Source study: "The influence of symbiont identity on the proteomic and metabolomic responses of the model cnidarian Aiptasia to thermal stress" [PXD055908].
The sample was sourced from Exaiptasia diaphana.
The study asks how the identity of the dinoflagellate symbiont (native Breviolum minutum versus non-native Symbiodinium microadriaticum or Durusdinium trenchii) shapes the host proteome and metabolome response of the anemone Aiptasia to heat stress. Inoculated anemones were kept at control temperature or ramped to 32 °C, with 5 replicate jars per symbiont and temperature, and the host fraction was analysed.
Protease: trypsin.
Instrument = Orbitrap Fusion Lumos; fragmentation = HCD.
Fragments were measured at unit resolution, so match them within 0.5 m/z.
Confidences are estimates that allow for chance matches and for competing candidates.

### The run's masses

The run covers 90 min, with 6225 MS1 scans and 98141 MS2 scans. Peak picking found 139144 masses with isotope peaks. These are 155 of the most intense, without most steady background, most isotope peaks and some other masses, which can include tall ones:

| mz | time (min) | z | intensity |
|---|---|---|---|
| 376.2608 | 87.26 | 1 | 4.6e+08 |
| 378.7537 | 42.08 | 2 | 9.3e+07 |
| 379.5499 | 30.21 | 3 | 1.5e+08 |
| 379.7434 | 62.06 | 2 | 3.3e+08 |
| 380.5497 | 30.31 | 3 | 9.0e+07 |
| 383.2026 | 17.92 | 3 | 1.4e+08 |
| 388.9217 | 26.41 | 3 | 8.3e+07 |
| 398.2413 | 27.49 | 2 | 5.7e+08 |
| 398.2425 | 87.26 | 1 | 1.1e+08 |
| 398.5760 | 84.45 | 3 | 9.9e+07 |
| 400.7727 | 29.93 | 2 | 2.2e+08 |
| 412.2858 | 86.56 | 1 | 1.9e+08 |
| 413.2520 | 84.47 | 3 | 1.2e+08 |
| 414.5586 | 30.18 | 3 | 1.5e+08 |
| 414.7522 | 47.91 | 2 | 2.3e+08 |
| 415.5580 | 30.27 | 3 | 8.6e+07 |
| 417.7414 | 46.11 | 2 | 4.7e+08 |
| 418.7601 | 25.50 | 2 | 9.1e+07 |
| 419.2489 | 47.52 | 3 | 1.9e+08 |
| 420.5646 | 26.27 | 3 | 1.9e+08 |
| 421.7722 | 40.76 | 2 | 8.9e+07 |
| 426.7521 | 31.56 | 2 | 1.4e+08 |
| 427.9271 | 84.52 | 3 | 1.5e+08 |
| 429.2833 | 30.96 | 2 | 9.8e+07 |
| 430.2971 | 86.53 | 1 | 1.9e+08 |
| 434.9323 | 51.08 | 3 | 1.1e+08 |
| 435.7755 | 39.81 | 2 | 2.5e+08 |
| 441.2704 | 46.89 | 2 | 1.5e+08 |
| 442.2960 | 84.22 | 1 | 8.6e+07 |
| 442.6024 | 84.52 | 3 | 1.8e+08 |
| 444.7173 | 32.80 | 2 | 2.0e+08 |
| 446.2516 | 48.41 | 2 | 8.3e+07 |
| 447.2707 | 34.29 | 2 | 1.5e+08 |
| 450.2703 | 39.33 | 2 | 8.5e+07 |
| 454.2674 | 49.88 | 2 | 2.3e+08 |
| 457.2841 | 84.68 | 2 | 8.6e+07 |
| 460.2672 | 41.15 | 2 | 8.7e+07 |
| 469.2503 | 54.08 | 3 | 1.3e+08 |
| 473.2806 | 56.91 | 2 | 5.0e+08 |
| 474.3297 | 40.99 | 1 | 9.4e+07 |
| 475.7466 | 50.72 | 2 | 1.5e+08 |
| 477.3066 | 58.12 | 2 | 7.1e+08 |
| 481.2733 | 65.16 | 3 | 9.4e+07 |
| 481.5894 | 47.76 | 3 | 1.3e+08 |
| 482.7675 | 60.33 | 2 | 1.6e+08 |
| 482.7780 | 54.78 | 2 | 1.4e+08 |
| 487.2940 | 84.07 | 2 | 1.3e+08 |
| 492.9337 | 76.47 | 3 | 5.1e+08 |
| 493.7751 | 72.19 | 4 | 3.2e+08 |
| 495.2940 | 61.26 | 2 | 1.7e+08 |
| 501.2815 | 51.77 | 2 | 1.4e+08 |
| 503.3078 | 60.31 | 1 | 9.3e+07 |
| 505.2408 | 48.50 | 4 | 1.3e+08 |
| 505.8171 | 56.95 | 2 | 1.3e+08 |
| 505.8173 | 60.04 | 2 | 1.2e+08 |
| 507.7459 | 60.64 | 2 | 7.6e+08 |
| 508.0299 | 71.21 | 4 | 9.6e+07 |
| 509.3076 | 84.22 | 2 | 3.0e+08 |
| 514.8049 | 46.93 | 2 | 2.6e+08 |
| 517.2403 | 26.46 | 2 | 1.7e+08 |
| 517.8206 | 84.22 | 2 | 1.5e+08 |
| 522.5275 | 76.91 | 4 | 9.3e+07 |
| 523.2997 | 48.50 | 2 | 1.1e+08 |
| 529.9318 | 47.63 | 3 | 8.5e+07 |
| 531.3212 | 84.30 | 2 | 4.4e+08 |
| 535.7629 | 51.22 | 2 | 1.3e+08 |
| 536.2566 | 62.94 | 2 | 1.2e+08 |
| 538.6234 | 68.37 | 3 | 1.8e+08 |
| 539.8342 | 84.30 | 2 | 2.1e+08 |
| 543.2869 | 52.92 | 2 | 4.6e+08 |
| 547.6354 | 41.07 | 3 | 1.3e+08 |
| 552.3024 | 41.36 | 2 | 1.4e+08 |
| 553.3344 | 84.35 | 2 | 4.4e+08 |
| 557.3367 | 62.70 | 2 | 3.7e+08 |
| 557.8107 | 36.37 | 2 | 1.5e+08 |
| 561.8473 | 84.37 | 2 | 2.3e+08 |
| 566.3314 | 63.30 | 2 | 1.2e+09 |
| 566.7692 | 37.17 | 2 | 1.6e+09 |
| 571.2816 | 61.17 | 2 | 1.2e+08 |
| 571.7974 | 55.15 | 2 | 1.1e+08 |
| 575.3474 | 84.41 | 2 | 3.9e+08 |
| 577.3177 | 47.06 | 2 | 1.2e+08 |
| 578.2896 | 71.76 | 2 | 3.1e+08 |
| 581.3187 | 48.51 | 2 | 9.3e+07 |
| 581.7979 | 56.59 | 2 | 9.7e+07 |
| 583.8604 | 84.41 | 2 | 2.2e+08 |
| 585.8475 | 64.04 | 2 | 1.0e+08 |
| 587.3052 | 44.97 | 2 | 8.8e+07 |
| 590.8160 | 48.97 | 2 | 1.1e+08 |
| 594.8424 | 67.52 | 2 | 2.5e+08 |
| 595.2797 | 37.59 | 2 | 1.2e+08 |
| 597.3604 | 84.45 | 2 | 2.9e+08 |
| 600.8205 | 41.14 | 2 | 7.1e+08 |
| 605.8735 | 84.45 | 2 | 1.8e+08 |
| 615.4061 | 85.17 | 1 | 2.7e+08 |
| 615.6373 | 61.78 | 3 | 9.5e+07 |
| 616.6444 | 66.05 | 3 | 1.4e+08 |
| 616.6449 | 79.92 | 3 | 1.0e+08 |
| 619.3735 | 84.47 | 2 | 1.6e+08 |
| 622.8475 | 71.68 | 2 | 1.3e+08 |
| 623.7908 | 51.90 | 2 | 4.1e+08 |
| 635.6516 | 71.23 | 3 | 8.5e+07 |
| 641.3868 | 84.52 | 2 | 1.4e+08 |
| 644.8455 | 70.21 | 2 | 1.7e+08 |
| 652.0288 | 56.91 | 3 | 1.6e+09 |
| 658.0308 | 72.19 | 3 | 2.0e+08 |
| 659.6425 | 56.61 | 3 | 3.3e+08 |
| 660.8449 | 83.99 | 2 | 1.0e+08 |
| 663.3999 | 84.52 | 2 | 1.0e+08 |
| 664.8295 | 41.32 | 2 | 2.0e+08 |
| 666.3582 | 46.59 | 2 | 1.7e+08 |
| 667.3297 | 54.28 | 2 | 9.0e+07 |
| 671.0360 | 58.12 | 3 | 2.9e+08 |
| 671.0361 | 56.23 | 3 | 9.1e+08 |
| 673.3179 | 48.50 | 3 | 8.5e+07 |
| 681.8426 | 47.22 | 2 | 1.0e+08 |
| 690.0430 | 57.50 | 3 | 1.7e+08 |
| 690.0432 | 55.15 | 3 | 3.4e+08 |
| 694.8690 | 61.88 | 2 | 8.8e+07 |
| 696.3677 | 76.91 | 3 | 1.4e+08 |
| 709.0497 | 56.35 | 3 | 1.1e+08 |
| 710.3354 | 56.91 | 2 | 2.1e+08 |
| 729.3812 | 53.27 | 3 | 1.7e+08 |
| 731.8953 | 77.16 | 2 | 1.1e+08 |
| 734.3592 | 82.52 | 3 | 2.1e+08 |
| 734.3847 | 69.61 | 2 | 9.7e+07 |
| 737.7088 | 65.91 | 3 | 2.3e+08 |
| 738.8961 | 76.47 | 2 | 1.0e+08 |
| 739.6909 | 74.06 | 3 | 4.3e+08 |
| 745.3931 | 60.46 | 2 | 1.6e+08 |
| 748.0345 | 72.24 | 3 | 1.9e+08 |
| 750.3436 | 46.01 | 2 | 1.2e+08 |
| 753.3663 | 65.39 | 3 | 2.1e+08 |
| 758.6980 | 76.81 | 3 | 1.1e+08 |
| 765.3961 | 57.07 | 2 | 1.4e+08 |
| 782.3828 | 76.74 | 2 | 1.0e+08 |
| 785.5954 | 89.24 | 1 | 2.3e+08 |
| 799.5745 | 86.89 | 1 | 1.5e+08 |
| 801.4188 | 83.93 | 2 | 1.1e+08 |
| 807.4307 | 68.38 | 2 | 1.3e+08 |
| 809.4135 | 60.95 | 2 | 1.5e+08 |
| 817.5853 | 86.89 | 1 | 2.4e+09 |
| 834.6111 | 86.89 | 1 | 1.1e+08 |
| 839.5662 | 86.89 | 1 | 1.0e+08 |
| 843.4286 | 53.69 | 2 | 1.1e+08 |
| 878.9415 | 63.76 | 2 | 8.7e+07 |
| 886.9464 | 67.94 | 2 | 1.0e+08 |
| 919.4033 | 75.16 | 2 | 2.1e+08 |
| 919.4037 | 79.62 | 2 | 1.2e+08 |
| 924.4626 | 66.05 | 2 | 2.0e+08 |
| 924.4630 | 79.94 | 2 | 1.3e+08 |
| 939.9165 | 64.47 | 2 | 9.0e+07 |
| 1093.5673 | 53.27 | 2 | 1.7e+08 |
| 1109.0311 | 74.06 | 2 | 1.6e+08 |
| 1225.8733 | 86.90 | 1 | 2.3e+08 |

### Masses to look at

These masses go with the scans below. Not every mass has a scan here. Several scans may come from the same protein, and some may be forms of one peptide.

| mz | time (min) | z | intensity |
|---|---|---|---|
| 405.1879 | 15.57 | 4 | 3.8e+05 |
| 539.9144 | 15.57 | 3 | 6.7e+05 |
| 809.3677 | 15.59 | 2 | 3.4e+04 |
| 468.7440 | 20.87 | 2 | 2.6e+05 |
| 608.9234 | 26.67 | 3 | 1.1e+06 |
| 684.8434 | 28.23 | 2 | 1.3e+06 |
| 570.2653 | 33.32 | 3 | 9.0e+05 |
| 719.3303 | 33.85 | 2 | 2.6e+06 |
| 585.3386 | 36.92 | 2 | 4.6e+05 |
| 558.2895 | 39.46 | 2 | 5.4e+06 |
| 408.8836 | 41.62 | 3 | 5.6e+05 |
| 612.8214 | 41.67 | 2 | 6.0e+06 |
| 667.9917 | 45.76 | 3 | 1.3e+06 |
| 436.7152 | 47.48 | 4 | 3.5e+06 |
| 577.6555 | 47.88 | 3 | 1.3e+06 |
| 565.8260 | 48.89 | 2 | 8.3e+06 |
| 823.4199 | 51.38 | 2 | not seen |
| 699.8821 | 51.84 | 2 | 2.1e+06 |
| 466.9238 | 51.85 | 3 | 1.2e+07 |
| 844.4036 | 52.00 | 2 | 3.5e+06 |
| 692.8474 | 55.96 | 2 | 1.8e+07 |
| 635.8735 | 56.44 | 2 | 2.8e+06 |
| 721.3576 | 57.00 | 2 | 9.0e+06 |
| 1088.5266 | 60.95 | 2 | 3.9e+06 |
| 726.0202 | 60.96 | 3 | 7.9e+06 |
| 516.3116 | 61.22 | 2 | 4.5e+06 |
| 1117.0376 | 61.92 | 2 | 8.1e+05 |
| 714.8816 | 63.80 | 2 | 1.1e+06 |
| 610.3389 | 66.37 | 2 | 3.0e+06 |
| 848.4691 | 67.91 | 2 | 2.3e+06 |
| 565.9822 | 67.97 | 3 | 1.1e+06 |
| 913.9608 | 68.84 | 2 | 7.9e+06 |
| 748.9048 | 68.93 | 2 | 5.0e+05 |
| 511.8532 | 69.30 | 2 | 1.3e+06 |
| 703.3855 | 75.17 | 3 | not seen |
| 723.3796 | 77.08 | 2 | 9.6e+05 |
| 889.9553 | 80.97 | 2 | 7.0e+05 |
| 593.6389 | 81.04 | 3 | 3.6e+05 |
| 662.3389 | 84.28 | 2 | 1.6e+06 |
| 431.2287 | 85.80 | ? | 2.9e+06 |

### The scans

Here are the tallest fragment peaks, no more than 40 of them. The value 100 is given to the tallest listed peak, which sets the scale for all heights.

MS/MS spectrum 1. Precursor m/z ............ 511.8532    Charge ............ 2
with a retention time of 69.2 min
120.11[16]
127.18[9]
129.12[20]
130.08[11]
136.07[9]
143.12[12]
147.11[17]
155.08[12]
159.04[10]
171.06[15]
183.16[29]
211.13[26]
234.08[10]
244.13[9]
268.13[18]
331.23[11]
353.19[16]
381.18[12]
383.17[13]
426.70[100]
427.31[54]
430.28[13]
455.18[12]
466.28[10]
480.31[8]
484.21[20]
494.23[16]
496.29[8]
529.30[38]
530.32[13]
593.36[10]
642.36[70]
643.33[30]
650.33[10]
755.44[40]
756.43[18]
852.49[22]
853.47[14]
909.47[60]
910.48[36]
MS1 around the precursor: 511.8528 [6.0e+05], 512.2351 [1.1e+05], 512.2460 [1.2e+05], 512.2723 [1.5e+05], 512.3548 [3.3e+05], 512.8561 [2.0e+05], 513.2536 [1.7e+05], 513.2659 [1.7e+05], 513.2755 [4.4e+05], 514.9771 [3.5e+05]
Shortlist:
1) IGPLIVVAIK - near certain
What each peak is: 129.12: y1-18 | 143.12: a2 | 147.11: y1 | 171.06: b2 | 268.13: b3 | 331.23: y3 | 353.19: a4 | 381.18: b4 | 426.70: y8^2 | 430.28: y4 | 455.18: y9^2 | 466.28: a5 | 494.23: b5 | 529.30: y5 | 530.32: y5 13C | 593.36: b6 | 642.36: y6 | 643.33: y6 13C | 755.44: y7 | 756.43: y7 13C | 852.49: y8 | 853.47: y8 13C | 909.47: y9 | 910.48: y9 13C

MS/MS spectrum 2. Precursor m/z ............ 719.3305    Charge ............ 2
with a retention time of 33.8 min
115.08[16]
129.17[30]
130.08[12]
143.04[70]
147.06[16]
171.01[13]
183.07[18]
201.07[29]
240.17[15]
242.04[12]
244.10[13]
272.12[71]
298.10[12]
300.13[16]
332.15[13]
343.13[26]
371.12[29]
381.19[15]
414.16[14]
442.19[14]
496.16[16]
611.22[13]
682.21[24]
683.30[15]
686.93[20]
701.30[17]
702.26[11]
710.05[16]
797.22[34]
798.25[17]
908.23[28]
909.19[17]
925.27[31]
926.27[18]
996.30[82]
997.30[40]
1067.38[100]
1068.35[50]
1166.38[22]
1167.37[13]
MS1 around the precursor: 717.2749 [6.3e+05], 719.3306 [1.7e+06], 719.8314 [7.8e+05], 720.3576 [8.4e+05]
Shortlist:
1) AAEVAAQDADDYAK - near certain
What each peak is: 115.08: a2 | 143.04: b2 | 147.06: y1 | 201.07: y2-17 | 244.10: a3 | 272.12: b3 | 343.13: a4 | 371.12: b4 | 381.19: y3 | 414.16: a5 | 442.19: b5 | 496.16: y4 | 611.22: y5 | 682.21: y6 | 710.05: parent-18^2 | 797.22: y7 | 798.25: y7 13C | 908.23: y8-17 | 909.19: y8-17 13C | 925.27: y8 | 926.27: y8 13C | 996.30: y9 | 997.30: y9 13C | 1067.38: y10 | 1068.35: y10 13C | 1166.38: y11 | 1167.37: y11 13C

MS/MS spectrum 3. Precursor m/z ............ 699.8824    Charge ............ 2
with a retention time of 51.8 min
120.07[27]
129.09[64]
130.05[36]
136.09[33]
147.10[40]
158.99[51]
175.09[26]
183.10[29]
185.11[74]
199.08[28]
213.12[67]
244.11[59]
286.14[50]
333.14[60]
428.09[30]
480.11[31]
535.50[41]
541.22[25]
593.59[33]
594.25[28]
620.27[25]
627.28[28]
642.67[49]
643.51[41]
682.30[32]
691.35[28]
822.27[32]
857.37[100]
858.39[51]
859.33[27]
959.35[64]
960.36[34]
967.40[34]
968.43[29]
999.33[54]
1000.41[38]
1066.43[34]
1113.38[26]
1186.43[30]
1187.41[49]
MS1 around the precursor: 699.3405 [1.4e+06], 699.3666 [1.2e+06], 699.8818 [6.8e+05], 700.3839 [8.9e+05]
Shortlist:
1) LVVQHDQFVWK - near certain
What each peak is: 120.07: Imm-F | 129.09: y1-18 | 147.10: y1 | 158.99: Imm-W | 185.11: a2 | 213.12: b2 | 333.14: y2 | 480.11: y7^2 | 594.25: y9^2 | 627.28: b10^2 | 822.27: y6 | 959.35: y7 | 960.36: y7 13C | 967.40: b8 | 1066.43: b9 | 1186.43: y9

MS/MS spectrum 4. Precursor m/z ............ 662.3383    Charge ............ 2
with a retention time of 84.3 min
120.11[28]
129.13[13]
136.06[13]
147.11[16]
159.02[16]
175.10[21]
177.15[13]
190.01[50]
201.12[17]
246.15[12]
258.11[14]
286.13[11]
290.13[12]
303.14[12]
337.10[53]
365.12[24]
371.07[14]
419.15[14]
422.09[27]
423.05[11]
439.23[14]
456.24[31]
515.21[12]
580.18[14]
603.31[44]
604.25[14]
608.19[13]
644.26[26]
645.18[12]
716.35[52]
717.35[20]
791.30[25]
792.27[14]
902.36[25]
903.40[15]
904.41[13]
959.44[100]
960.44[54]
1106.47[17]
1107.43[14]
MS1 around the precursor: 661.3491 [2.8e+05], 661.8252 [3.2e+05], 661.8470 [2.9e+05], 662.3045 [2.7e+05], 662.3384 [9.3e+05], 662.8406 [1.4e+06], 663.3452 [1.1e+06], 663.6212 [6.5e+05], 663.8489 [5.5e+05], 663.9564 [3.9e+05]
Shortlist:
1) (cam)-C(cam)FGWIFPALR - very likely
What each peak is: 120.11: Imm-F | 159.02: Imm-W | 175.10: y1 | 190.01: a1 | 337.10: a2 | 365.12: b2 | 422.09: b3 | 439.23: y4-17 | 456.24: y4 | 580.18: a4 | 603.31: y5 | 604.25: y5 13C | 608.19: b4 | 716.35: y6 | 717.35: y6 13C | 902.36: y7 | 903.40: y7 13C | 959.44: y8 | 960.44: y8 13C | 1106.47: y9 | 1107.43: y9 13C

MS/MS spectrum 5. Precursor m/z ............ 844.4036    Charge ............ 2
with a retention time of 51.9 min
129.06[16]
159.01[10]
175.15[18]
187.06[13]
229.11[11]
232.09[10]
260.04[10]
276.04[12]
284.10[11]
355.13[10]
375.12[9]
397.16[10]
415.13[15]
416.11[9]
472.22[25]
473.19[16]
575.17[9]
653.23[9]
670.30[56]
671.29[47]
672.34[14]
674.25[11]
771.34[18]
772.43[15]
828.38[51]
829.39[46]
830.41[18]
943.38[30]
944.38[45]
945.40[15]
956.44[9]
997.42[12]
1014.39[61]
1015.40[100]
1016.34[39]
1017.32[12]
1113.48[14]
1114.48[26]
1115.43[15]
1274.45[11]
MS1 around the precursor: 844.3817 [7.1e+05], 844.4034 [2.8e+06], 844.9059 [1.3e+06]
Shortlist:
1) ADLDC(cam)VADGTPTPTVR - near certain
What each peak is: 159.01: a2 | 175.15: y1 | 187.06: b2 | 375.12: y3 | 397.16: b4-18 | 415.13: b4 | 472.22: y4 | 575.17: b5 | 653.23: y6-17 | 670.30: y6 | 674.25: b6 | 771.34: y7 | 828.38: y8 | 943.38: y9 | 997.42: y10-17 | 1014.39: y10 | 1113.48: y11 | 1115.43: b11

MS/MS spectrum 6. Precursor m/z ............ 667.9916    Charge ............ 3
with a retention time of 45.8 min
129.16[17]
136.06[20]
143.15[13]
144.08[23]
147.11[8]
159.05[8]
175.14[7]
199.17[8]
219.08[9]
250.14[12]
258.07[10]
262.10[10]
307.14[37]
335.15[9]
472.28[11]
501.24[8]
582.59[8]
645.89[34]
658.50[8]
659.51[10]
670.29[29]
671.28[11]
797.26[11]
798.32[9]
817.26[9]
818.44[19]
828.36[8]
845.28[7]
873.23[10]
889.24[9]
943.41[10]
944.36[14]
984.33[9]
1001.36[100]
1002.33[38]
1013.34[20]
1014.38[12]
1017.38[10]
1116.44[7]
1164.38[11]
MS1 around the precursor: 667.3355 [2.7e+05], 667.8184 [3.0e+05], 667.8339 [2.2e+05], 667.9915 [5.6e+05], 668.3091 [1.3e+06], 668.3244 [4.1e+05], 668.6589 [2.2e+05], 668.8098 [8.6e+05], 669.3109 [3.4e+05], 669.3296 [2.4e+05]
Against scan 5, the neutral mass is about 314.16 Da heavier. The peaks in common include scan 5's y1, y6, y8 and y9. Moved by the same mass: that scan's b2 to 501.24 (b5 here), b5 to 889.24 (b8 here).
Shortlist:
1) GEKADLDC(cam)VADGTPTPTVR - very likely
What each peak is: 159.05: a2 | 175.14: y1 | 472.28: y4 or y9^2 | 501.24: b5 | 670.29: y6 | 671.28: y6 13C | 828.36: y8 | 889.24: b8 | 943.41: y9

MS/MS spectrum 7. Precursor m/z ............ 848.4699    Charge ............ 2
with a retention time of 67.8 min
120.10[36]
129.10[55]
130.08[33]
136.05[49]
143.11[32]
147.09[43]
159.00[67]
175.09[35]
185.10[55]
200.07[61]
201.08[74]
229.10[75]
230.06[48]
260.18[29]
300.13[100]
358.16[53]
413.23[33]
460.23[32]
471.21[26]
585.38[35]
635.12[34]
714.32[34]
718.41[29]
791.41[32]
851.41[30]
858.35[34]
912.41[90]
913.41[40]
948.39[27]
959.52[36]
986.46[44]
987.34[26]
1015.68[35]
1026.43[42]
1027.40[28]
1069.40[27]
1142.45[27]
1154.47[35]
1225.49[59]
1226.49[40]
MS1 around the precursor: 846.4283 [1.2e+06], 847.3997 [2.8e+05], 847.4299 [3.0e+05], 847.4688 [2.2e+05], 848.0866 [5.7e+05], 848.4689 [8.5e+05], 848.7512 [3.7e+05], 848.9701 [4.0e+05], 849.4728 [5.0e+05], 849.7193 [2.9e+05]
Shortlist:
1) SAAQIAQNPELLAELK - near certain
What each peak is: 129.10: y1-18 | 147.09: y1 | 159.00: b2 | 260.18: y2 | 358.16: b4 | 460.23: y4 | 471.21: b5 | 912.41: y8 | 913.41: y8 13C | 1026.43: y9 | 1027.40: y9 13C | 1154.47: y10 | 1225.49: y11 | 1226.49: y11 13C

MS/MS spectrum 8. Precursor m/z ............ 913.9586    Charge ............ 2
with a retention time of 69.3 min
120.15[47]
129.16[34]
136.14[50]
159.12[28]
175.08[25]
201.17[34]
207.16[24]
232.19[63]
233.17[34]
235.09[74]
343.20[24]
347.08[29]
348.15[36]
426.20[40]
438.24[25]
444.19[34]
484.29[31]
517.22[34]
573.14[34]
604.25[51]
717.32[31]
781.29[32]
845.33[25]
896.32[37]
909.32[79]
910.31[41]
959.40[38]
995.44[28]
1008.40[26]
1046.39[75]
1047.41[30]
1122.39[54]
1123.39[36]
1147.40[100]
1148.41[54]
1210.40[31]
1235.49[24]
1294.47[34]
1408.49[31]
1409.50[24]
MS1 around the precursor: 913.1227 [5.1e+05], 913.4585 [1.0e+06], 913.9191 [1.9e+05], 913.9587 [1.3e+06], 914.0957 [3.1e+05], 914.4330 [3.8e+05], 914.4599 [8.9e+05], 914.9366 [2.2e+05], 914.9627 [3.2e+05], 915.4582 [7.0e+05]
Shortlist:
1) YAIANFTSNQLSGIDGR - near certain
What each peak is: 120.15: Imm-F | 175.08: y1 | 207.16: a2 | 232.19: y2 | 235.09: b2 | 347.08: y3 | 348.15: b3 | 517.22: y5 | 604.25: y6 | 717.32: y7 | 781.29: b7 | 845.33: y8 | 959.40: y9 | 1046.39: y10 | 1047.41: y10 13C | 1147.40: y11 | 1148.41: y11 13C | 1294.47: y12 | 1408.49: y13 | 1409.50: y13 13C

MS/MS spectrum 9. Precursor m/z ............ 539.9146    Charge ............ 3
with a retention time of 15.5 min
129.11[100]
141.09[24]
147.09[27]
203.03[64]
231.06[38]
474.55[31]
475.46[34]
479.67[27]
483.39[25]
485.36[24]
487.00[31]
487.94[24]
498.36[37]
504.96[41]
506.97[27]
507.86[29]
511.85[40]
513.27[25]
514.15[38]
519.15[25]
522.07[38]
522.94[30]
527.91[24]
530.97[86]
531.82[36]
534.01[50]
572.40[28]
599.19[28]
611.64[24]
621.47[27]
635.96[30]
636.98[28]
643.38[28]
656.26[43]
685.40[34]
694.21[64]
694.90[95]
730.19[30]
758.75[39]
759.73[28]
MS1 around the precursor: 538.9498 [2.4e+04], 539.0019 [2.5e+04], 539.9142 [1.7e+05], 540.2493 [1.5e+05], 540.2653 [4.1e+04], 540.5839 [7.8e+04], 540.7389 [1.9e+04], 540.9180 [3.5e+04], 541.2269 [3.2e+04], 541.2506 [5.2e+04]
Shortlist:
1) TEDESAKKEEDTHV - very likely
What each peak is: 203.03: a2 | 231.06: b2 | 534.01: parent-18^3 | 572.40: y10^2 | 694.21: y12^2 | 758.75: y13^2

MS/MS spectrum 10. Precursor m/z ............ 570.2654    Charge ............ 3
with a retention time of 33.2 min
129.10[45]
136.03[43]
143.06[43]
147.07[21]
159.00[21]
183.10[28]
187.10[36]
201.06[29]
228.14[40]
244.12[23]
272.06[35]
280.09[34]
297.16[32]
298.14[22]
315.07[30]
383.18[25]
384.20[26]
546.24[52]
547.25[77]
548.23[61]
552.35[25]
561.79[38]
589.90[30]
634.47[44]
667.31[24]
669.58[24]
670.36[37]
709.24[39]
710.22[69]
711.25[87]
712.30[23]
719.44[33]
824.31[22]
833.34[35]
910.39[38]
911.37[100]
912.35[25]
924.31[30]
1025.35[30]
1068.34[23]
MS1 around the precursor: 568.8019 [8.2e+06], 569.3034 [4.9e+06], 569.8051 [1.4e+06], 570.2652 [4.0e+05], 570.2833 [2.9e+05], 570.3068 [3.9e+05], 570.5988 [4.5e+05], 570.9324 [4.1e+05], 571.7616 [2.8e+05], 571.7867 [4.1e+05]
Relative to scan 2, the neutral mass is about 271.13 Da heavier. The peaks in common include scan 2's b2 and b3. Shifted by that mass: that scan's y7 to 1068.34 (y9 here).
Shortlist:
1) AAEVAAQDADDYAKDR - very likely
What each peak is: 136.03: Imm-Y | 143.06: b2 | 244.12: a3 | 272.06: b3 | 384.20: y6^2 | 589.90: y10-18^2 | 634.47: y11^2 | 669.58: y12^2 | 710.22: b14^2 | 719.44: y13^2 | 1068.34: y9

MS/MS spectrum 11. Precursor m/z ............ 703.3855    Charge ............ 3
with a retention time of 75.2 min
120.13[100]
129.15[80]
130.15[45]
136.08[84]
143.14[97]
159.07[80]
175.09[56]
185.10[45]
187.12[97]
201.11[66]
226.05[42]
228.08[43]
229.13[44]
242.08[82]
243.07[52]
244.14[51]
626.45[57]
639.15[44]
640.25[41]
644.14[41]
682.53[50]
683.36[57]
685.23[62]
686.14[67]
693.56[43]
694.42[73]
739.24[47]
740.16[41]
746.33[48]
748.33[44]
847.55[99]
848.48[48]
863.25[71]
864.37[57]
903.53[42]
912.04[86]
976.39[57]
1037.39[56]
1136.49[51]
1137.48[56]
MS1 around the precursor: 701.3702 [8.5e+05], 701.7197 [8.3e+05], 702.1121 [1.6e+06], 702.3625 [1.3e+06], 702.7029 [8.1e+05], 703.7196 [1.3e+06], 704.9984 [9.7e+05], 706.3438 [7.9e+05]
Shortlist:
1) GEVESELINTAHTNVLLLR - near certain
What each peak is: 159.07: a2 | 175.09: y1 | 187.12: b2 | 626.45: y11^2 | 683.36: y12^2 | 739.24: y13^2 or b14-18^2 | 748.33: b14^2 | 847.55: y15^2 | 912.04: y16^2 | 1137.48: y10

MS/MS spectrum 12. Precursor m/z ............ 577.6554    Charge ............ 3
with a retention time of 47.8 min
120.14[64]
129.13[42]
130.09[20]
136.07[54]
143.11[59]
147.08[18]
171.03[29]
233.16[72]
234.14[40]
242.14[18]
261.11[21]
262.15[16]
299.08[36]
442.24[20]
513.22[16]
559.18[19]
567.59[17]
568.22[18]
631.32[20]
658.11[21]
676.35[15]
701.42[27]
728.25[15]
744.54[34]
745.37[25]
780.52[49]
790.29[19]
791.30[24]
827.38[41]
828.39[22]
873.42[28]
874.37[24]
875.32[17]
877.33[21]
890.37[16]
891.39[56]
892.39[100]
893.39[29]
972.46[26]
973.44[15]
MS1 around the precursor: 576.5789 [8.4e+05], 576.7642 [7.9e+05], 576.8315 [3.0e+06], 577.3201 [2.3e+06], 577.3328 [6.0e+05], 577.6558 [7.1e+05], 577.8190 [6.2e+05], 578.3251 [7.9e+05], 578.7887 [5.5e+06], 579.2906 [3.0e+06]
Shortlist:
1) AVASSGGDIVELNTIRK picked at isotope +1 - near certain
What each peak is: 129.13: y1-18 | 143.11: a2 | 147.08: y1 | 171.03: b2 | 242.14: b3 | 631.32: y5 | 658.11: y12^2 or b14^2 | 701.42: y13^2 | 744.54: y6 | 780.52: y15^2 | 873.42: y7 | 972.46: y8 | 973.44: y8 13C

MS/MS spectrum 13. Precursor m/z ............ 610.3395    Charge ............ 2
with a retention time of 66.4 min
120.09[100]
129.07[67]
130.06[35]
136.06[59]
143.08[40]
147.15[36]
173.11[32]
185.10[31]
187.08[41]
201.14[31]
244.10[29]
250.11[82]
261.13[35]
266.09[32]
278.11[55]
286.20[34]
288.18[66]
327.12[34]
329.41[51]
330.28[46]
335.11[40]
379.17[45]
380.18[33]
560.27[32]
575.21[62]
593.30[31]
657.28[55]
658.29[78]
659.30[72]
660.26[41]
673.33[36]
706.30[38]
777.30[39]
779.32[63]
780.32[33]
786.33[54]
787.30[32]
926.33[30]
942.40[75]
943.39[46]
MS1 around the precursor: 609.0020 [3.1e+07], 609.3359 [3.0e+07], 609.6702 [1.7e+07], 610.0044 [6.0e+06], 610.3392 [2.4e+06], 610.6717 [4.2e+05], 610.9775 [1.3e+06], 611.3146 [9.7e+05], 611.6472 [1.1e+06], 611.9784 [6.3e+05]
Shortlist:
1) NYGVLIDALNK - near certain
What each peak is: 129.07: y1-18 | 136.06: Imm-Y | 147.15: y1 | 244.10: y2-17 | 250.11: a2 | 261.13: y2 | 278.11: b2 | 335.11: b3 | 560.27: y5 | 673.33: y6 | 786.33: y7 | 787.30: y7 13C | 942.40: y9 | 943.39: y9 13C

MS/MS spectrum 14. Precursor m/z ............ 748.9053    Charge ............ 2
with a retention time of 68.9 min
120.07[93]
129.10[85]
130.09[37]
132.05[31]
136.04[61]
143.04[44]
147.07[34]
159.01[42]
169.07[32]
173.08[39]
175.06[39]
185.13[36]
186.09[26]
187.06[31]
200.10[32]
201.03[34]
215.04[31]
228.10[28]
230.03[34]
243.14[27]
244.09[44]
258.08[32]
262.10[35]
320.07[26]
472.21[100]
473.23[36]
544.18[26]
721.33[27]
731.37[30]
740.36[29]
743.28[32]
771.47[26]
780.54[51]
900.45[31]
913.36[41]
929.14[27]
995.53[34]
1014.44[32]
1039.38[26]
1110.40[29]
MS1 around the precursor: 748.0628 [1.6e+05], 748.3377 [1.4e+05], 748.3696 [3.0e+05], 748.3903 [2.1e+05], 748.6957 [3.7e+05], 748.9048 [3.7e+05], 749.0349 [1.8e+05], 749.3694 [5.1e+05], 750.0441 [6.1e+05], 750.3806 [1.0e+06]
Shortlist:
1) TAFYTGITAVPLDK - near certain
What each peak is: 120.07: Imm-F | 129.10: y1-18 | 136.04: Imm-Y | 147.07: y1 | 173.08: b2 | 262.10: y2 | 320.07: b3 | 472.21: y4 | 473.23: y4 13C | 743.28: y7 | 913.36: y9 | 1014.44: y10

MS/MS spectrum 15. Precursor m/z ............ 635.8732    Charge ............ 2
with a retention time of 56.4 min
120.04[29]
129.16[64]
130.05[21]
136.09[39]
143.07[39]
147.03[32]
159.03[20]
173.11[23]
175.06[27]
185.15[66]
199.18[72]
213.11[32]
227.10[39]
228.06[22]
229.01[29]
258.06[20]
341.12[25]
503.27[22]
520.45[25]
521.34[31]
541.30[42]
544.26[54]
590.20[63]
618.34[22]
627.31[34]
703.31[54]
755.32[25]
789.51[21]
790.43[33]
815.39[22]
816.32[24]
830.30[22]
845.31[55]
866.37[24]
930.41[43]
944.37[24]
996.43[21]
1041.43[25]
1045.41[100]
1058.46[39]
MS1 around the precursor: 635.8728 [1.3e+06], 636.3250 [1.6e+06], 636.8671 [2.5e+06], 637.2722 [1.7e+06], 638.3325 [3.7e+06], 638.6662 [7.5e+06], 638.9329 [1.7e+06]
Shortlist:
1) IVQNLISENLK - near certain
What each peak is: 147.03: y1 | 185.15: a2 | 213.11: b2 | 341.12: b3 | 503.27: y4 | 590.20: y5 | 703.31: y6 | 816.32: y7 | 930.41: y8 | 1041.43: y9-17 | 1058.46: y9

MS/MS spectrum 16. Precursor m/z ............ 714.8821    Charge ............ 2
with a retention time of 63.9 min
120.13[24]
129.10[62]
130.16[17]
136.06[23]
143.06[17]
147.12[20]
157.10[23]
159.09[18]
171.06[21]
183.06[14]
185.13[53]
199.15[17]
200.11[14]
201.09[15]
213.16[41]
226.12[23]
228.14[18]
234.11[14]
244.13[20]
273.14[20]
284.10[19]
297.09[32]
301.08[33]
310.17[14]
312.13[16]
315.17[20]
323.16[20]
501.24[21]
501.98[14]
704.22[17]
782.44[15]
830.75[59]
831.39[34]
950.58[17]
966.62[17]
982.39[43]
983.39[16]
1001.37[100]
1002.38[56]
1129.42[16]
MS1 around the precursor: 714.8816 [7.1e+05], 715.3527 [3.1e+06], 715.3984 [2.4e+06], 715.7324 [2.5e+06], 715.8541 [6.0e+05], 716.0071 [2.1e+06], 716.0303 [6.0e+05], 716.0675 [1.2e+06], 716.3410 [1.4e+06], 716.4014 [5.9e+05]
Shortlist:
1) GVASIPC(cam)GLQDAIK - very likely
What each peak is: 129.10: a2 | 147.12: y1 | 157.10: b2 | 228.14: b3 | 297.09: b4-18 | 315.17: b4 | 501.24: y9^2 | 1001.37: y9 | 1002.38: y9 13C

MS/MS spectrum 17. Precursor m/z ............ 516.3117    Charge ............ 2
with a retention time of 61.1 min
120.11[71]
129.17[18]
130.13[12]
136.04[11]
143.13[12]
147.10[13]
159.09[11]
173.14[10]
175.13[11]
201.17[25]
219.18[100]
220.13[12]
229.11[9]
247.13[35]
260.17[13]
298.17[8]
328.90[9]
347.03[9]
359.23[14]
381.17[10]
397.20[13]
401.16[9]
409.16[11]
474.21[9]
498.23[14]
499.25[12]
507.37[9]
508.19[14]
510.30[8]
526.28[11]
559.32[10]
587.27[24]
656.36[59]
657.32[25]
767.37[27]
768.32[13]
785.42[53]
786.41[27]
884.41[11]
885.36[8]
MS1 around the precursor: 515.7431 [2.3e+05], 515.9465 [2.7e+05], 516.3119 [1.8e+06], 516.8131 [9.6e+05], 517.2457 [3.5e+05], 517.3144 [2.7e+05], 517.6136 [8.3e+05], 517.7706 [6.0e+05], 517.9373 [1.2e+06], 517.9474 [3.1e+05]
Shortlist:
1) FVEPSLVLK - near certain
What each peak is: 129.17: y1-18 | 147.10: y1 | 219.18: a2 | 229.11: b2-18 | 247.13: b2 | 260.17: y2 | 328.90: y6^2 | 359.23: y3 | 507.37: parent-18^2 | 559.32: y5 | 656.36: y6 | 657.32: y6 13C | 785.42: y7 | 786.41: y7 13C | 884.41: y8

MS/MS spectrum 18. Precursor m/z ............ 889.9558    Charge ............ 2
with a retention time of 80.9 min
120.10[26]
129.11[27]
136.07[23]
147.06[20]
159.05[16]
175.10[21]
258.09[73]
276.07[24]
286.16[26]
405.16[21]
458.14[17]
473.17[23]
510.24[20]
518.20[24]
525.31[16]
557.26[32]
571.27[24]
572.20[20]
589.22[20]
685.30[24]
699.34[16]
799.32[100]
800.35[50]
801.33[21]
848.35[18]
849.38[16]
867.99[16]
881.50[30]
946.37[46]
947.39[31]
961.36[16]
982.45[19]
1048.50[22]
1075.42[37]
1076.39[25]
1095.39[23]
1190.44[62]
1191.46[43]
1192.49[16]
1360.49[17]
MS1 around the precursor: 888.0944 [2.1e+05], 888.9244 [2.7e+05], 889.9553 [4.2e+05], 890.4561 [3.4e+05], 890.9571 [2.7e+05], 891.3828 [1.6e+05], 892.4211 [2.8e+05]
Shortlist:
1) LGM(ox)TGLDEFPLALETR - near certain
What each peak is: 120.10: Imm-F | 175.10: y1 | 276.07: y2 | 405.16: y3 | 458.14: b5-18 | 518.20: y4 | 571.27: b6-18 or y5-18 | 589.22: y5 or b6 | 685.30: y6-17 | 799.32: y7 | 800.35: y7 13C | 946.37: y8 | 947.39: y8 13C | 1075.42: y9 | 1076.39: y9 13C | 1190.44: y10 | 1191.46: y10 13C | 1360.49: y12

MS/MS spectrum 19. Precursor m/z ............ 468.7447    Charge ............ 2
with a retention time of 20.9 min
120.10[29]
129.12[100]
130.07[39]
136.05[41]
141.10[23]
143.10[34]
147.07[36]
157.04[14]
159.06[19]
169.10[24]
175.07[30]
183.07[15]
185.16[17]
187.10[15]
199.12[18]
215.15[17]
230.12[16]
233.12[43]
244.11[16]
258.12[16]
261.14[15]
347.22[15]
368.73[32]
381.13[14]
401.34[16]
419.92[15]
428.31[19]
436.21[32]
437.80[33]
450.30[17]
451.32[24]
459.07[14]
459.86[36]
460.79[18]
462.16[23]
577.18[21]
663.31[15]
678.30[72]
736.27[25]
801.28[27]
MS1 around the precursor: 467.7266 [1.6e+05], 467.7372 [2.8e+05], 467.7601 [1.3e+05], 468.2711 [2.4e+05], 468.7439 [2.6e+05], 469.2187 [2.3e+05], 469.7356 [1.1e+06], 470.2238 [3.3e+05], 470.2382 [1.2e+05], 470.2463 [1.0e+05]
Shortlist:
1) QVFSQAEK - very likely
What each peak is: 120.10: Imm-F | 129.12: y1-18 | 147.07: y1 | 258.12: y2-18 | 347.22: y3 or a3 | 459.86: parent-18^2 | 462.16: b4

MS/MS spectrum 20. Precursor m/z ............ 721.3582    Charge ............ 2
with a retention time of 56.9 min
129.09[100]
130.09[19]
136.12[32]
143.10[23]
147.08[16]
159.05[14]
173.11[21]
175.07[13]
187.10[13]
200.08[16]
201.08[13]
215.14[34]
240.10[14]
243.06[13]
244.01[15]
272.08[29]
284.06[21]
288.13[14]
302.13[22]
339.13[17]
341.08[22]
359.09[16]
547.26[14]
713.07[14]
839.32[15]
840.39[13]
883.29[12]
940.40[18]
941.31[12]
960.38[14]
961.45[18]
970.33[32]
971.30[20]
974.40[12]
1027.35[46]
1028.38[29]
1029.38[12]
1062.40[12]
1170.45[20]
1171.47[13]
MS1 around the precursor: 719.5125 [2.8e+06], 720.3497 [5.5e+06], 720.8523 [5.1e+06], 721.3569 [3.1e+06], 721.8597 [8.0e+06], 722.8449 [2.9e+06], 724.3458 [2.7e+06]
Shortlist:
1) VDSISTYETE(cam)LK - likely
What each peak is: 129.09: y1-18 | 136.12: Imm-Y | 147.08: y1 | 187.10: a2 | 215.14: b2 | 284.06: b3-18 | 302.13: b3 | 547.26: y4 | 839.32: y6 | 940.40: y7 | 941.31: y7 13C | 1027.35: y8 | 1028.38: y8 13C

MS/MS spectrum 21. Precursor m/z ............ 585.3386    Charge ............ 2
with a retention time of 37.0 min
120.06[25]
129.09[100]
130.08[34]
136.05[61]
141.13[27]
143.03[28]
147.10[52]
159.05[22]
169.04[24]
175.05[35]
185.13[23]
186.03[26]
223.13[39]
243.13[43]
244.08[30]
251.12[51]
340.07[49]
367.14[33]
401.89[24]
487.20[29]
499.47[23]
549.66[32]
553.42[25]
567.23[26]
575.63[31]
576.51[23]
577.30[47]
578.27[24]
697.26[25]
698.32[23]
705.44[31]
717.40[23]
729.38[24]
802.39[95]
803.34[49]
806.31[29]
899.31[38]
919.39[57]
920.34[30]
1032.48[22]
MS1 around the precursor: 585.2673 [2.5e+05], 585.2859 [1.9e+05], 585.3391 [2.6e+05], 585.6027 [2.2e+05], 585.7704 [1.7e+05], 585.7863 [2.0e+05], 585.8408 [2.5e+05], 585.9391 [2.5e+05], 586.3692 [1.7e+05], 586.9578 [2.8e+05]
Shortlist:
1) HLITQPIGYK - near certain
What each peak is: 129.09: y1-18 | 136.05: Imm-Y | 147.10: y1 | 223.13: a2 | 251.12: b2 | 367.14: y3 | 577.30: y5 | 578.27: y5 13C | 705.44: y6 | 806.31: y7 | 919.39: y8 | 920.34: y8 13C | 1032.48: y9

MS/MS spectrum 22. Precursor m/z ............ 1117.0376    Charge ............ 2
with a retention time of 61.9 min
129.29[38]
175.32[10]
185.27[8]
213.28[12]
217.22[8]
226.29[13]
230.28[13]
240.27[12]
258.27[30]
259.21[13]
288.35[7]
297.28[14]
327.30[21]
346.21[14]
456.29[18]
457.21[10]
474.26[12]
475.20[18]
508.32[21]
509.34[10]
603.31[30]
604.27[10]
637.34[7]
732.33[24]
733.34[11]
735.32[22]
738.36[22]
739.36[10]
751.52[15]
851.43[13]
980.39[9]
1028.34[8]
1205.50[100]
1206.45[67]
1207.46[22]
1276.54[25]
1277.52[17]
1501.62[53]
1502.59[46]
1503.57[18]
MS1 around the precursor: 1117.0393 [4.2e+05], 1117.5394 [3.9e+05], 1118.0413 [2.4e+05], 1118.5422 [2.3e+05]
Shortlist:
1) (cam)-VTSEEEPQAPQEITEGYIR - likely
What each peak is: 129.29: a1 | 175.32: y1 | 230.28: a2 | 240.27: b2-18 | 258.27: b2 | 288.35: y2 | 327.30: b3-18 | 456.29: b4-18 | 474.26: b4 | 508.32: y4 | 603.31: b5 | 604.27: b5 13C | 637.34: y5 | 732.33: b6 | 733.34: b6 13C | 738.36: y6 | 739.36: y6 13C | 751.52: y13^2 | 851.43: y7 | 980.39: y8 | 1028.34: b9 | 1205.50: y10 | 1206.45: y10 13C | 1276.54: y11 | 1277.52: y11 13C | 1501.62: y13 | 1502.59: y13 13C

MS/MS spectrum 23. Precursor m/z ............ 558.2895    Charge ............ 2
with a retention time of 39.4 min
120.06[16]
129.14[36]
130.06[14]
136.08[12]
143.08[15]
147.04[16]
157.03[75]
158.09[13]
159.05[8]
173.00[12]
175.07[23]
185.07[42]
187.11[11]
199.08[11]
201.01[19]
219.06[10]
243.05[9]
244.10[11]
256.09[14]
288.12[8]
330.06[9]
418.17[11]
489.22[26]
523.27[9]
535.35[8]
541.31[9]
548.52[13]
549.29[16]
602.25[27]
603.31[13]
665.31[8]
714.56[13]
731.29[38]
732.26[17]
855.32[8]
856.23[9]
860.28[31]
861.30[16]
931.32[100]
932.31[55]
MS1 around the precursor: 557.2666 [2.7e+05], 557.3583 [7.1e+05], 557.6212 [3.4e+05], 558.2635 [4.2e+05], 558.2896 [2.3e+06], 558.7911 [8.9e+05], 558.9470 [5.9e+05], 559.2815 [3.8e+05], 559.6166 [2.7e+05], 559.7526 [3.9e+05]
Shortlist:
1) AIAEELANER - near certain
What each peak is: 157.03: a2 | 175.07: y1 | 185.07: b2 | 256.09: b3 | 418.17: y3 | 489.22: y4 | 549.29: parent-18^2 | 602.25: y5 | 603.31: y5 13C | 731.29: y6 | 732.26: y6 13C | 860.28: y7 | 861.30: y7 13C | 931.32: y8 | 932.31: y8 13C

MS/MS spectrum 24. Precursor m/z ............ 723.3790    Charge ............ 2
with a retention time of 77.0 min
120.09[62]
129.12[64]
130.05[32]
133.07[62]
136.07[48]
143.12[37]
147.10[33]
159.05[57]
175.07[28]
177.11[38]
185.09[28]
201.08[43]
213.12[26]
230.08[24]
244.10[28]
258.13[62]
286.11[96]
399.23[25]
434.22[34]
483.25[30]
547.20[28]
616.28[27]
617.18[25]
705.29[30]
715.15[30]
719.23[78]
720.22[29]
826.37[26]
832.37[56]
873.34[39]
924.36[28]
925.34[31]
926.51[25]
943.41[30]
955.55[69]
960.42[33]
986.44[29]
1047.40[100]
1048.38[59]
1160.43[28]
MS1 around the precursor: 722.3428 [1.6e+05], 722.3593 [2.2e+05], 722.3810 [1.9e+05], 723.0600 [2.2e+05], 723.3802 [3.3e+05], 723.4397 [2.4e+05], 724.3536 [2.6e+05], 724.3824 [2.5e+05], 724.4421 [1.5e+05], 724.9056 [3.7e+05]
Shortlist:
1) DGLLSQLGDISAEK - near certain
What each peak is: 129.12: y1-18 | 147.10: y1 | 258.13: a3 | 286.11: b3 | 399.23: b4 | 434.22: y4 | 547.20: y5 | 715.15: parent-17^2 | 719.23: y7 | 720.22: y7 13C | 832.37: y8 | 943.41: y9-17 | 960.42: y9 | 1047.40: y10 | 1048.38: y10 13C | 1160.43: y11

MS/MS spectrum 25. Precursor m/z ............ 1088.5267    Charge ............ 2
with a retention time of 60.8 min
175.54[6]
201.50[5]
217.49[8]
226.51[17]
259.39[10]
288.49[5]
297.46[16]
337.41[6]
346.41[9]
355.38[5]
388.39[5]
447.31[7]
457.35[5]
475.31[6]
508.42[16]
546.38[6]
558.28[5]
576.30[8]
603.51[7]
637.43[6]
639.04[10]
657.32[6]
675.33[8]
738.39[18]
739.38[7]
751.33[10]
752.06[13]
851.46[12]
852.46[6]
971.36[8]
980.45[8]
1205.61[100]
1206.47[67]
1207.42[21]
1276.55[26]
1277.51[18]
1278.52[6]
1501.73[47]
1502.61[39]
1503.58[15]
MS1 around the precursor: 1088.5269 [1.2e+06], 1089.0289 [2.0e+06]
Shortlist:
1) VTSEEEPQAPQEITEGYIR - near certain
What each peak is: 508.42: y4 | 603.51: y10^2 | 637.43: y5 | 639.04: y11^2 | 657.32: b6-18 | 675.33: b6 | 738.39: y6 | 739.38: y6 13C | 751.33: y13^2 | 851.46: y7 | 852.46: y7 13C | 971.36: b9 | 980.45: y8 | 1205.61: y10 | 1206.47: y10 13C | 1276.55: y11 | 1277.51: y11 13C | 1501.73: y13 | 1502.61: y13 13C

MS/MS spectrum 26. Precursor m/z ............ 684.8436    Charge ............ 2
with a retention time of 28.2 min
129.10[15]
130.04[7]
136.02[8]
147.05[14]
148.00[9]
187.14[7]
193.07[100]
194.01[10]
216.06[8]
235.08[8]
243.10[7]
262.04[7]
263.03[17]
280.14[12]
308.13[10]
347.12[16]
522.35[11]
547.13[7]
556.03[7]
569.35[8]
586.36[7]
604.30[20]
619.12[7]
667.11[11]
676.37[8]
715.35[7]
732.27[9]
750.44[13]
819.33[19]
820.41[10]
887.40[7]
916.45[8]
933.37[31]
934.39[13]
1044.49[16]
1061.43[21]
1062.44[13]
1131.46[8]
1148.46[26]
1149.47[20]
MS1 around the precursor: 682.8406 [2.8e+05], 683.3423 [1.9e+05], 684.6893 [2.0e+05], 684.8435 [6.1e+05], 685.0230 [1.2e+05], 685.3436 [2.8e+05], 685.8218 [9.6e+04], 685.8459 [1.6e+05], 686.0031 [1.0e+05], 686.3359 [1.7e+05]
Shortlist:
1) (cam)-YSQNSQGTVSIK - very likely
What each peak is: 136.02: Imm-Y | 147.05: y1 | 193.07: a1 | 243.10: y2-17 | 280.14: a2 | 308.13: b2 | 347.12: y3 | 522.35: y10-18^2 | 547.13: y5 | 586.36: y6-18 | 604.30: y6 | 619.12: b5-18 | 715.35: y7-17 | 732.27: y7 | 819.33: y8 | 820.41: y8 13C | 916.45: y9-17 | 933.37: y9 | 934.39: y9 13C | 1044.49: y10-17 | 1061.43: y10 | 1062.44: y10 13C | 1131.46: y11-17 | 1148.46: y11 | 1149.47: y11 13C

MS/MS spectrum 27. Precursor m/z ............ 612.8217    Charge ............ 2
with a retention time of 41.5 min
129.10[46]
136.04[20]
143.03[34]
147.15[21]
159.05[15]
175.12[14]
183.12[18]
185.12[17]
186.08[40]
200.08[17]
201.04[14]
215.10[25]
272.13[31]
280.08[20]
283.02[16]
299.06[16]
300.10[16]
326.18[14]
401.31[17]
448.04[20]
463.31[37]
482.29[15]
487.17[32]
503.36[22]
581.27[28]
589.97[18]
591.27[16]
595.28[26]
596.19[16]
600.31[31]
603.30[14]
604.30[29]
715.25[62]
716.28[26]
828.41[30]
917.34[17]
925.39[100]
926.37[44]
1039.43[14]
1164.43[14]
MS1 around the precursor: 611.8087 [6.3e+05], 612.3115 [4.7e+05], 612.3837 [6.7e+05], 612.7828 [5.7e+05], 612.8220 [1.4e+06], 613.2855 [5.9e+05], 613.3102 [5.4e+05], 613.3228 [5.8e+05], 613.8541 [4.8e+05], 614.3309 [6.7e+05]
Shortlist:
1) ANNPIDITNPR - near certain
What each peak is: 175.12: y1 | 186.08: b2 | 272.13: y2 or a3 | 283.02: b3-17 | 300.10: b3 | 463.31: y8^2 | 487.17: y4 | 600.31: y5 | 715.25: y6 | 716.28: y6 13C | 828.41: y7 | 925.39: y8 | 926.37: y8 13C | 1039.43: y9

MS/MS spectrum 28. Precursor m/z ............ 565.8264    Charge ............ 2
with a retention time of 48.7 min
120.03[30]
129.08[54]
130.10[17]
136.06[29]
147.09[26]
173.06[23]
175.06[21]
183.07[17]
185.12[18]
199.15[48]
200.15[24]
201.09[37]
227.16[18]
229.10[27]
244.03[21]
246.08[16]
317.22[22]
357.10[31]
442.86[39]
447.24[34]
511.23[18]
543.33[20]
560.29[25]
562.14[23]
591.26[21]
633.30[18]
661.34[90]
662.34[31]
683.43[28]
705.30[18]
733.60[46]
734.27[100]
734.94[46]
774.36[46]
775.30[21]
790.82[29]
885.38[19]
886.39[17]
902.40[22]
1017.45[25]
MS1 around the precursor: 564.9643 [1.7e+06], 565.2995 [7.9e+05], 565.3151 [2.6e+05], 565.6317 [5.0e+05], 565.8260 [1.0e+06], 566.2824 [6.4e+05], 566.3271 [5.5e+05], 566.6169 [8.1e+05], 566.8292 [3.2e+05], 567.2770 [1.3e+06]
Shortlist:
1) LDQLTLSNVK - near certain
What each peak is: 129.08: y1-18 | 147.09: y1 | 201.09: a2 | 229.10: b2 | 246.08: y2 | 357.10: b3 | 447.24: y4 | 543.33: y5-17 or a5 | 560.29: y5 | 661.34: y6 | 662.34: y6 13C | 774.36: y7 | 775.30: y7 13C | 885.38: b8 | 902.40: y8 | 1017.45: y9

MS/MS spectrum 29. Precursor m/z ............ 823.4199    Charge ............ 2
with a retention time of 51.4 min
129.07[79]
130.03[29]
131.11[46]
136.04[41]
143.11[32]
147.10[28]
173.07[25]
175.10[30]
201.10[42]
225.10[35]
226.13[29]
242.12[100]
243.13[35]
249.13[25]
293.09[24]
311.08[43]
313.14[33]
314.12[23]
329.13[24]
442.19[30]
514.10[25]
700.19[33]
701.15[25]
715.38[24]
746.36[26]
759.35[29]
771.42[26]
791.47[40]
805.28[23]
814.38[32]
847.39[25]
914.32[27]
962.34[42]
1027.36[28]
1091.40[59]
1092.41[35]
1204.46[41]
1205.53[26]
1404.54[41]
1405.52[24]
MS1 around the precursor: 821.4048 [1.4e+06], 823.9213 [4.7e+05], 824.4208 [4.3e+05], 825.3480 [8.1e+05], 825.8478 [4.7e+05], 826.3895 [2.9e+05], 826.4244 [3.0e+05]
Shortlist:
1) LQAELEDTQQELTK - near certain
What each peak is: 129.07: y1-18 | 147.10: y1 | 225.10: b2-17 | 242.12: b2 | 313.14: b3 | 442.19: b4 | 746.36: y6 | 814.38: parent-18^2 | 847.39: y7 | 962.34: y8 | 1091.40: y9 | 1092.41: y9 13C | 1204.46: y10 | 1205.53: y10 13C | 1404.54: y12 | 1405.52: y12 13C

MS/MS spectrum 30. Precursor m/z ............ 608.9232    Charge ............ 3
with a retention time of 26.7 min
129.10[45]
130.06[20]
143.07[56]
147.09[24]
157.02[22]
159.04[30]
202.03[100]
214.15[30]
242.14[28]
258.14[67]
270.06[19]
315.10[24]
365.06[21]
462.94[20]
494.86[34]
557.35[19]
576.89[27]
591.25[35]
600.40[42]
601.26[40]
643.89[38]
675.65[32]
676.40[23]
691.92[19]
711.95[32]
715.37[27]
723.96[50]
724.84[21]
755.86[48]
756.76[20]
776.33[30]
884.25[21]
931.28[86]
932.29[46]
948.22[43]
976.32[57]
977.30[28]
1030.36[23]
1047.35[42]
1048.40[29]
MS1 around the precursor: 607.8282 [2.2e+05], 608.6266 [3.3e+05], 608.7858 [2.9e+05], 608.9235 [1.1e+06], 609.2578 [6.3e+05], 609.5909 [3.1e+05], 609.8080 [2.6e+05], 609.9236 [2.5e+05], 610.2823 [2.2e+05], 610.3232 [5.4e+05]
Shortlist:
1) SNIC(cam)GM(ox)VVNQDHC(cam)M(ox)K - near certain
What each peak is: 129.10: y1-18 | 147.09: y1 | 202.03: b2 | 315.10: b3 | 591.25: y4 | 675.65: y11^2 | 755.86: y12^2 | 948.22: y7 | 1030.36: y8-17 | 1047.35: y8 | 1048.40: y8 13C

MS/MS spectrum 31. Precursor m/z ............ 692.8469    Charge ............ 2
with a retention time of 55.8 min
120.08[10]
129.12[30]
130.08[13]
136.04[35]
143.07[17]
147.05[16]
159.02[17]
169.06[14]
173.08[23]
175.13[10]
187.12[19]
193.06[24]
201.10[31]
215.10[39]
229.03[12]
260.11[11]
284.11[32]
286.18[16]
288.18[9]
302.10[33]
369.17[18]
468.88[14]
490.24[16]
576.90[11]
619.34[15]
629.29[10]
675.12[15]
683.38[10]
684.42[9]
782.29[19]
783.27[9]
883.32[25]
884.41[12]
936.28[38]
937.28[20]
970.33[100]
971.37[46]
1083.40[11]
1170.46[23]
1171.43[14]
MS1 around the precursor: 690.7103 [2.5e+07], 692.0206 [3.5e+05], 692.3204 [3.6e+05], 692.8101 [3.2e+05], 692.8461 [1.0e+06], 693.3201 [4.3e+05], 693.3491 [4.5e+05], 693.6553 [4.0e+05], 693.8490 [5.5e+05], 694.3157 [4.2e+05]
Shortlist:
1) VDSISTYETELK - near certain
What each peak is: 129.12: y1-18 | 136.04: Imm-Y | 147.05: y1 | 187.12: a2 | 215.10: b2 | 260.11: y2 | 284.11: b3-18 | 302.10: b3 | 490.24: y4 | 576.90: y10-18^2 | 619.34: y5 | 782.29: y6 | 783.27: y6 13C | 883.32: y7 | 884.41: y7 13C | 970.33: y8 | 971.37: y8 13C | 1083.40: y9 | 1170.46: y10 | 1171.43: y10 13C

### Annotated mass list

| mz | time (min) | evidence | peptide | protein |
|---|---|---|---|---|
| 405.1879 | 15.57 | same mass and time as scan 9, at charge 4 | TEDESAKKEEDTHV | CSC1-like protein ERD4 (A0A913XBP6) |
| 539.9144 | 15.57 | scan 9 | TEDESAKKEEDTHV | CSC1-like protein ERD4 (A0A913XBP6) |
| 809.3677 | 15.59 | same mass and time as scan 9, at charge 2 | TEDESAKKEEDTHV | CSC1-like protein ERD4 (A0A913XBP6) |
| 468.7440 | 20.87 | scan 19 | QVFSQAEK | Leucine zipper transcription factor-like protein 1 (A0A913Y5W2) |
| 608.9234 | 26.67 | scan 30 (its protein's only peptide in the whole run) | SNIC(cam)GM(ox)VVNQDHC(cam)M(ox)K | ShKT domain-containing protein (A0A913YAN4) (rests on one peptide) |
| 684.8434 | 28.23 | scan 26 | (cam)-YSQNSQGTVSIK | Uncharacterized protein (A0A913Y2I3) |
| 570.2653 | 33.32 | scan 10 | AAEVAAQDADDYAKDR | Aspartate--tRNA ligase, cytoplasmic (A0A913X497) |
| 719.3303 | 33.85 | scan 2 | AAEVAAQDADDYAK | Aspartate--tRNA ligase, cytoplasmic (A0A913X497) |
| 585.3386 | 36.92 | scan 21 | HLITQPIGYK | Hcy-binding domain-containing protein (A0A913WPH0) |
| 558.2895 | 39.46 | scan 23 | AIAEELANER | Hcy-binding domain-containing protein (A0A913WPH0) |
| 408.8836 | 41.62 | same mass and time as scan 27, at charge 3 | ANNPIDITNPR | Uncharacterized protein (A0A913Y2I3) |
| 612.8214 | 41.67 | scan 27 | ANNPIDITNPR | Uncharacterized protein (A0A913Y2I3) |
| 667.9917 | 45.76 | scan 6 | GEKADLDC(cam)VADGTPTPTVR | Uncharacterized protein (A0A913Y2I3) |
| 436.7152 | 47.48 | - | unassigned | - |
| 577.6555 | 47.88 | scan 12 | AVASSGGDIVELNTIRK picked at isotope +1 | Glycerate kinase (A0A913WY31) |
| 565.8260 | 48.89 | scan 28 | LDQLTLSNVK | CSC1-like protein ERD4 (A0A913XBP6) |
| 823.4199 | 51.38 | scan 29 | LQAELEDTQQELTK | Leucine zipper transcription factor-like protein 1 (A0A913Y5W2) |
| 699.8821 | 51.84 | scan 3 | LVVQHDQFVWK | CSC1-like protein ERD4 (A0A913XBP6) |
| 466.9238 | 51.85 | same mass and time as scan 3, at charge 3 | LVVQHDQFVWK | CSC1-like protein ERD4 (A0A913XBP6) |
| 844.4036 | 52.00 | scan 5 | ADLDC(cam)VADGTPTPTVR | Uncharacterized protein (A0A913Y2I3) |
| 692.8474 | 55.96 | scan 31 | VDSISTYETELK | CSC1-like protein ERD4 (A0A913XBP6) |
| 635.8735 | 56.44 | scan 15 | IVQNLISENLK | Uncharacterized protein (A0A913Y2I3) |
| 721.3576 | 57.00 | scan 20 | VDSISTYETE(cam)LK (uncertain) | CSC1-like protein ERD4 (A0A913XBP6), if the peptide is right |
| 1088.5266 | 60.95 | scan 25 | VTSEEEPQAPQEITEGYIR | CSC1-like protein ERD4 (A0A913XBP6) |
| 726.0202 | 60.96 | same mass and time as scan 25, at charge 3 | VTSEEEPQAPQEITEGYIR | CSC1-like protein ERD4 (A0A913XBP6) |
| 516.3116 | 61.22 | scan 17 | FVEPSLVLK | Aspartate--tRNA ligase, cytoplasmic (A0A913X497) |
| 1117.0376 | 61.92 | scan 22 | (cam)-VTSEEEPQAPQEITEGYIR (uncertain) | CSC1-like protein ERD4 (A0A913XBP6), if the peptide is right |
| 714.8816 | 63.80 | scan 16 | GVASIPC(cam)GLQDAIK | Glycerate kinase (A0A913WY31) |
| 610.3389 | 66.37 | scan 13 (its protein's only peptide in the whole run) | NYGVLIDALNK | Uncharacterized protein (A0A913X301) (rests on one peptide) |
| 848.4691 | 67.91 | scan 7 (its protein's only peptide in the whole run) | SAAQIAQNPELLAELK | ZZ-type domain-containing protein (A0A913X9F1) (rests on one peptide) |
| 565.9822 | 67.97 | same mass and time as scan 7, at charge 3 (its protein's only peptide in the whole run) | SAAQIAQNPELLAELK | ZZ-type domain-containing protein (A0A913X9F1) (rests on one peptide) |
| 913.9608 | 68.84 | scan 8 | YAIANFTSNQLSGIDGR | Transglutaminase C-terminal domain-containing protein (A0A913YVA0) |
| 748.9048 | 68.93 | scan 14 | TAFYTGITAVPLDK | Transglutaminase C-terminal domain-containing protein (A0A913YVA0) |
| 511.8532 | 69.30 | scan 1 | IGPLIVVAIK | CSC1-like protein ERD4 (A0A913XBP6) |
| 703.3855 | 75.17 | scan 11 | GEVESELINTAHTNVLLLR | Leucine zipper transcription factor-like protein 1 (A0A913Y5W2) |
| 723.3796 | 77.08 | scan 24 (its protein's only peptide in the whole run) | DGLLSQLGDISAEK | BRO1 domain-containing protein (A0A913WVV5) (rests on one peptide) |
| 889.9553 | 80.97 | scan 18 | LGM(ox)TGLDEFPLALETR | Hcy-binding domain-containing protein (A0A913WPH0) |
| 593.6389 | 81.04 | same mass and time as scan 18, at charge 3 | LGM(ox)TGLDEFPLALETR | Hcy-binding domain-containing protein (A0A913WPH0) |
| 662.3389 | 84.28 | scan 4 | (cam)-C(cam)FGWIFPALR | CSC1-like protein ERD4 (A0A913XBP6) |
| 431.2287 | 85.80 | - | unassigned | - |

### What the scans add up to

- Scans 1, 3, 4, 9, 25, 28 and 31: 7 peptides of CSC1-like protein ERD4 (A0A913XBP6). These scans cover residues 81-90, 143-152, 243-253, 280-291, 524-533, 677-695 and 733-746 of its 746 residues. Scans 20 and 22 may belong here too.
- Scans 2, 10 and 17: 3 peptides of Aspartate--tRNA ligase, cytoplasmic (A0A913X497). These scans cover residues 91-106 and 413-421 of its 575 residues.
- Scans 5, 6, 15, 26 and 27: 5 peptides of Uncharacterized protein (A0A913Y2I3). These scans cover residues 158-169, 183-193, 241-251 and 312-330 of its 700 residues.
- Scans 8 and 14: 2 peptides of Transglutaminase C-terminal domain-containing protein (A0A913YVA0). These scans cover residues 30-43 and 181-197 of its 203 residues.
- Scans 11, 19 and 29: 3 peptides of Leucine zipper transcription factor-like protein 1 (A0A913Y5W2). These scans cover residues 66-92 and 253-266 of its 302 residues.
- Scans 12 and 16: 2 peptides of Glycerate kinase (A0A913WY31). These scans cover residues 92-105 and 189-205 of its 507 residues.
- Scans 18, 21 and 23: 3 peptides of Hcy-binding domain-containing protein (A0A913WPH0). These scans cover residues 237-246, 257-272 and 307-316 of its 403 residues.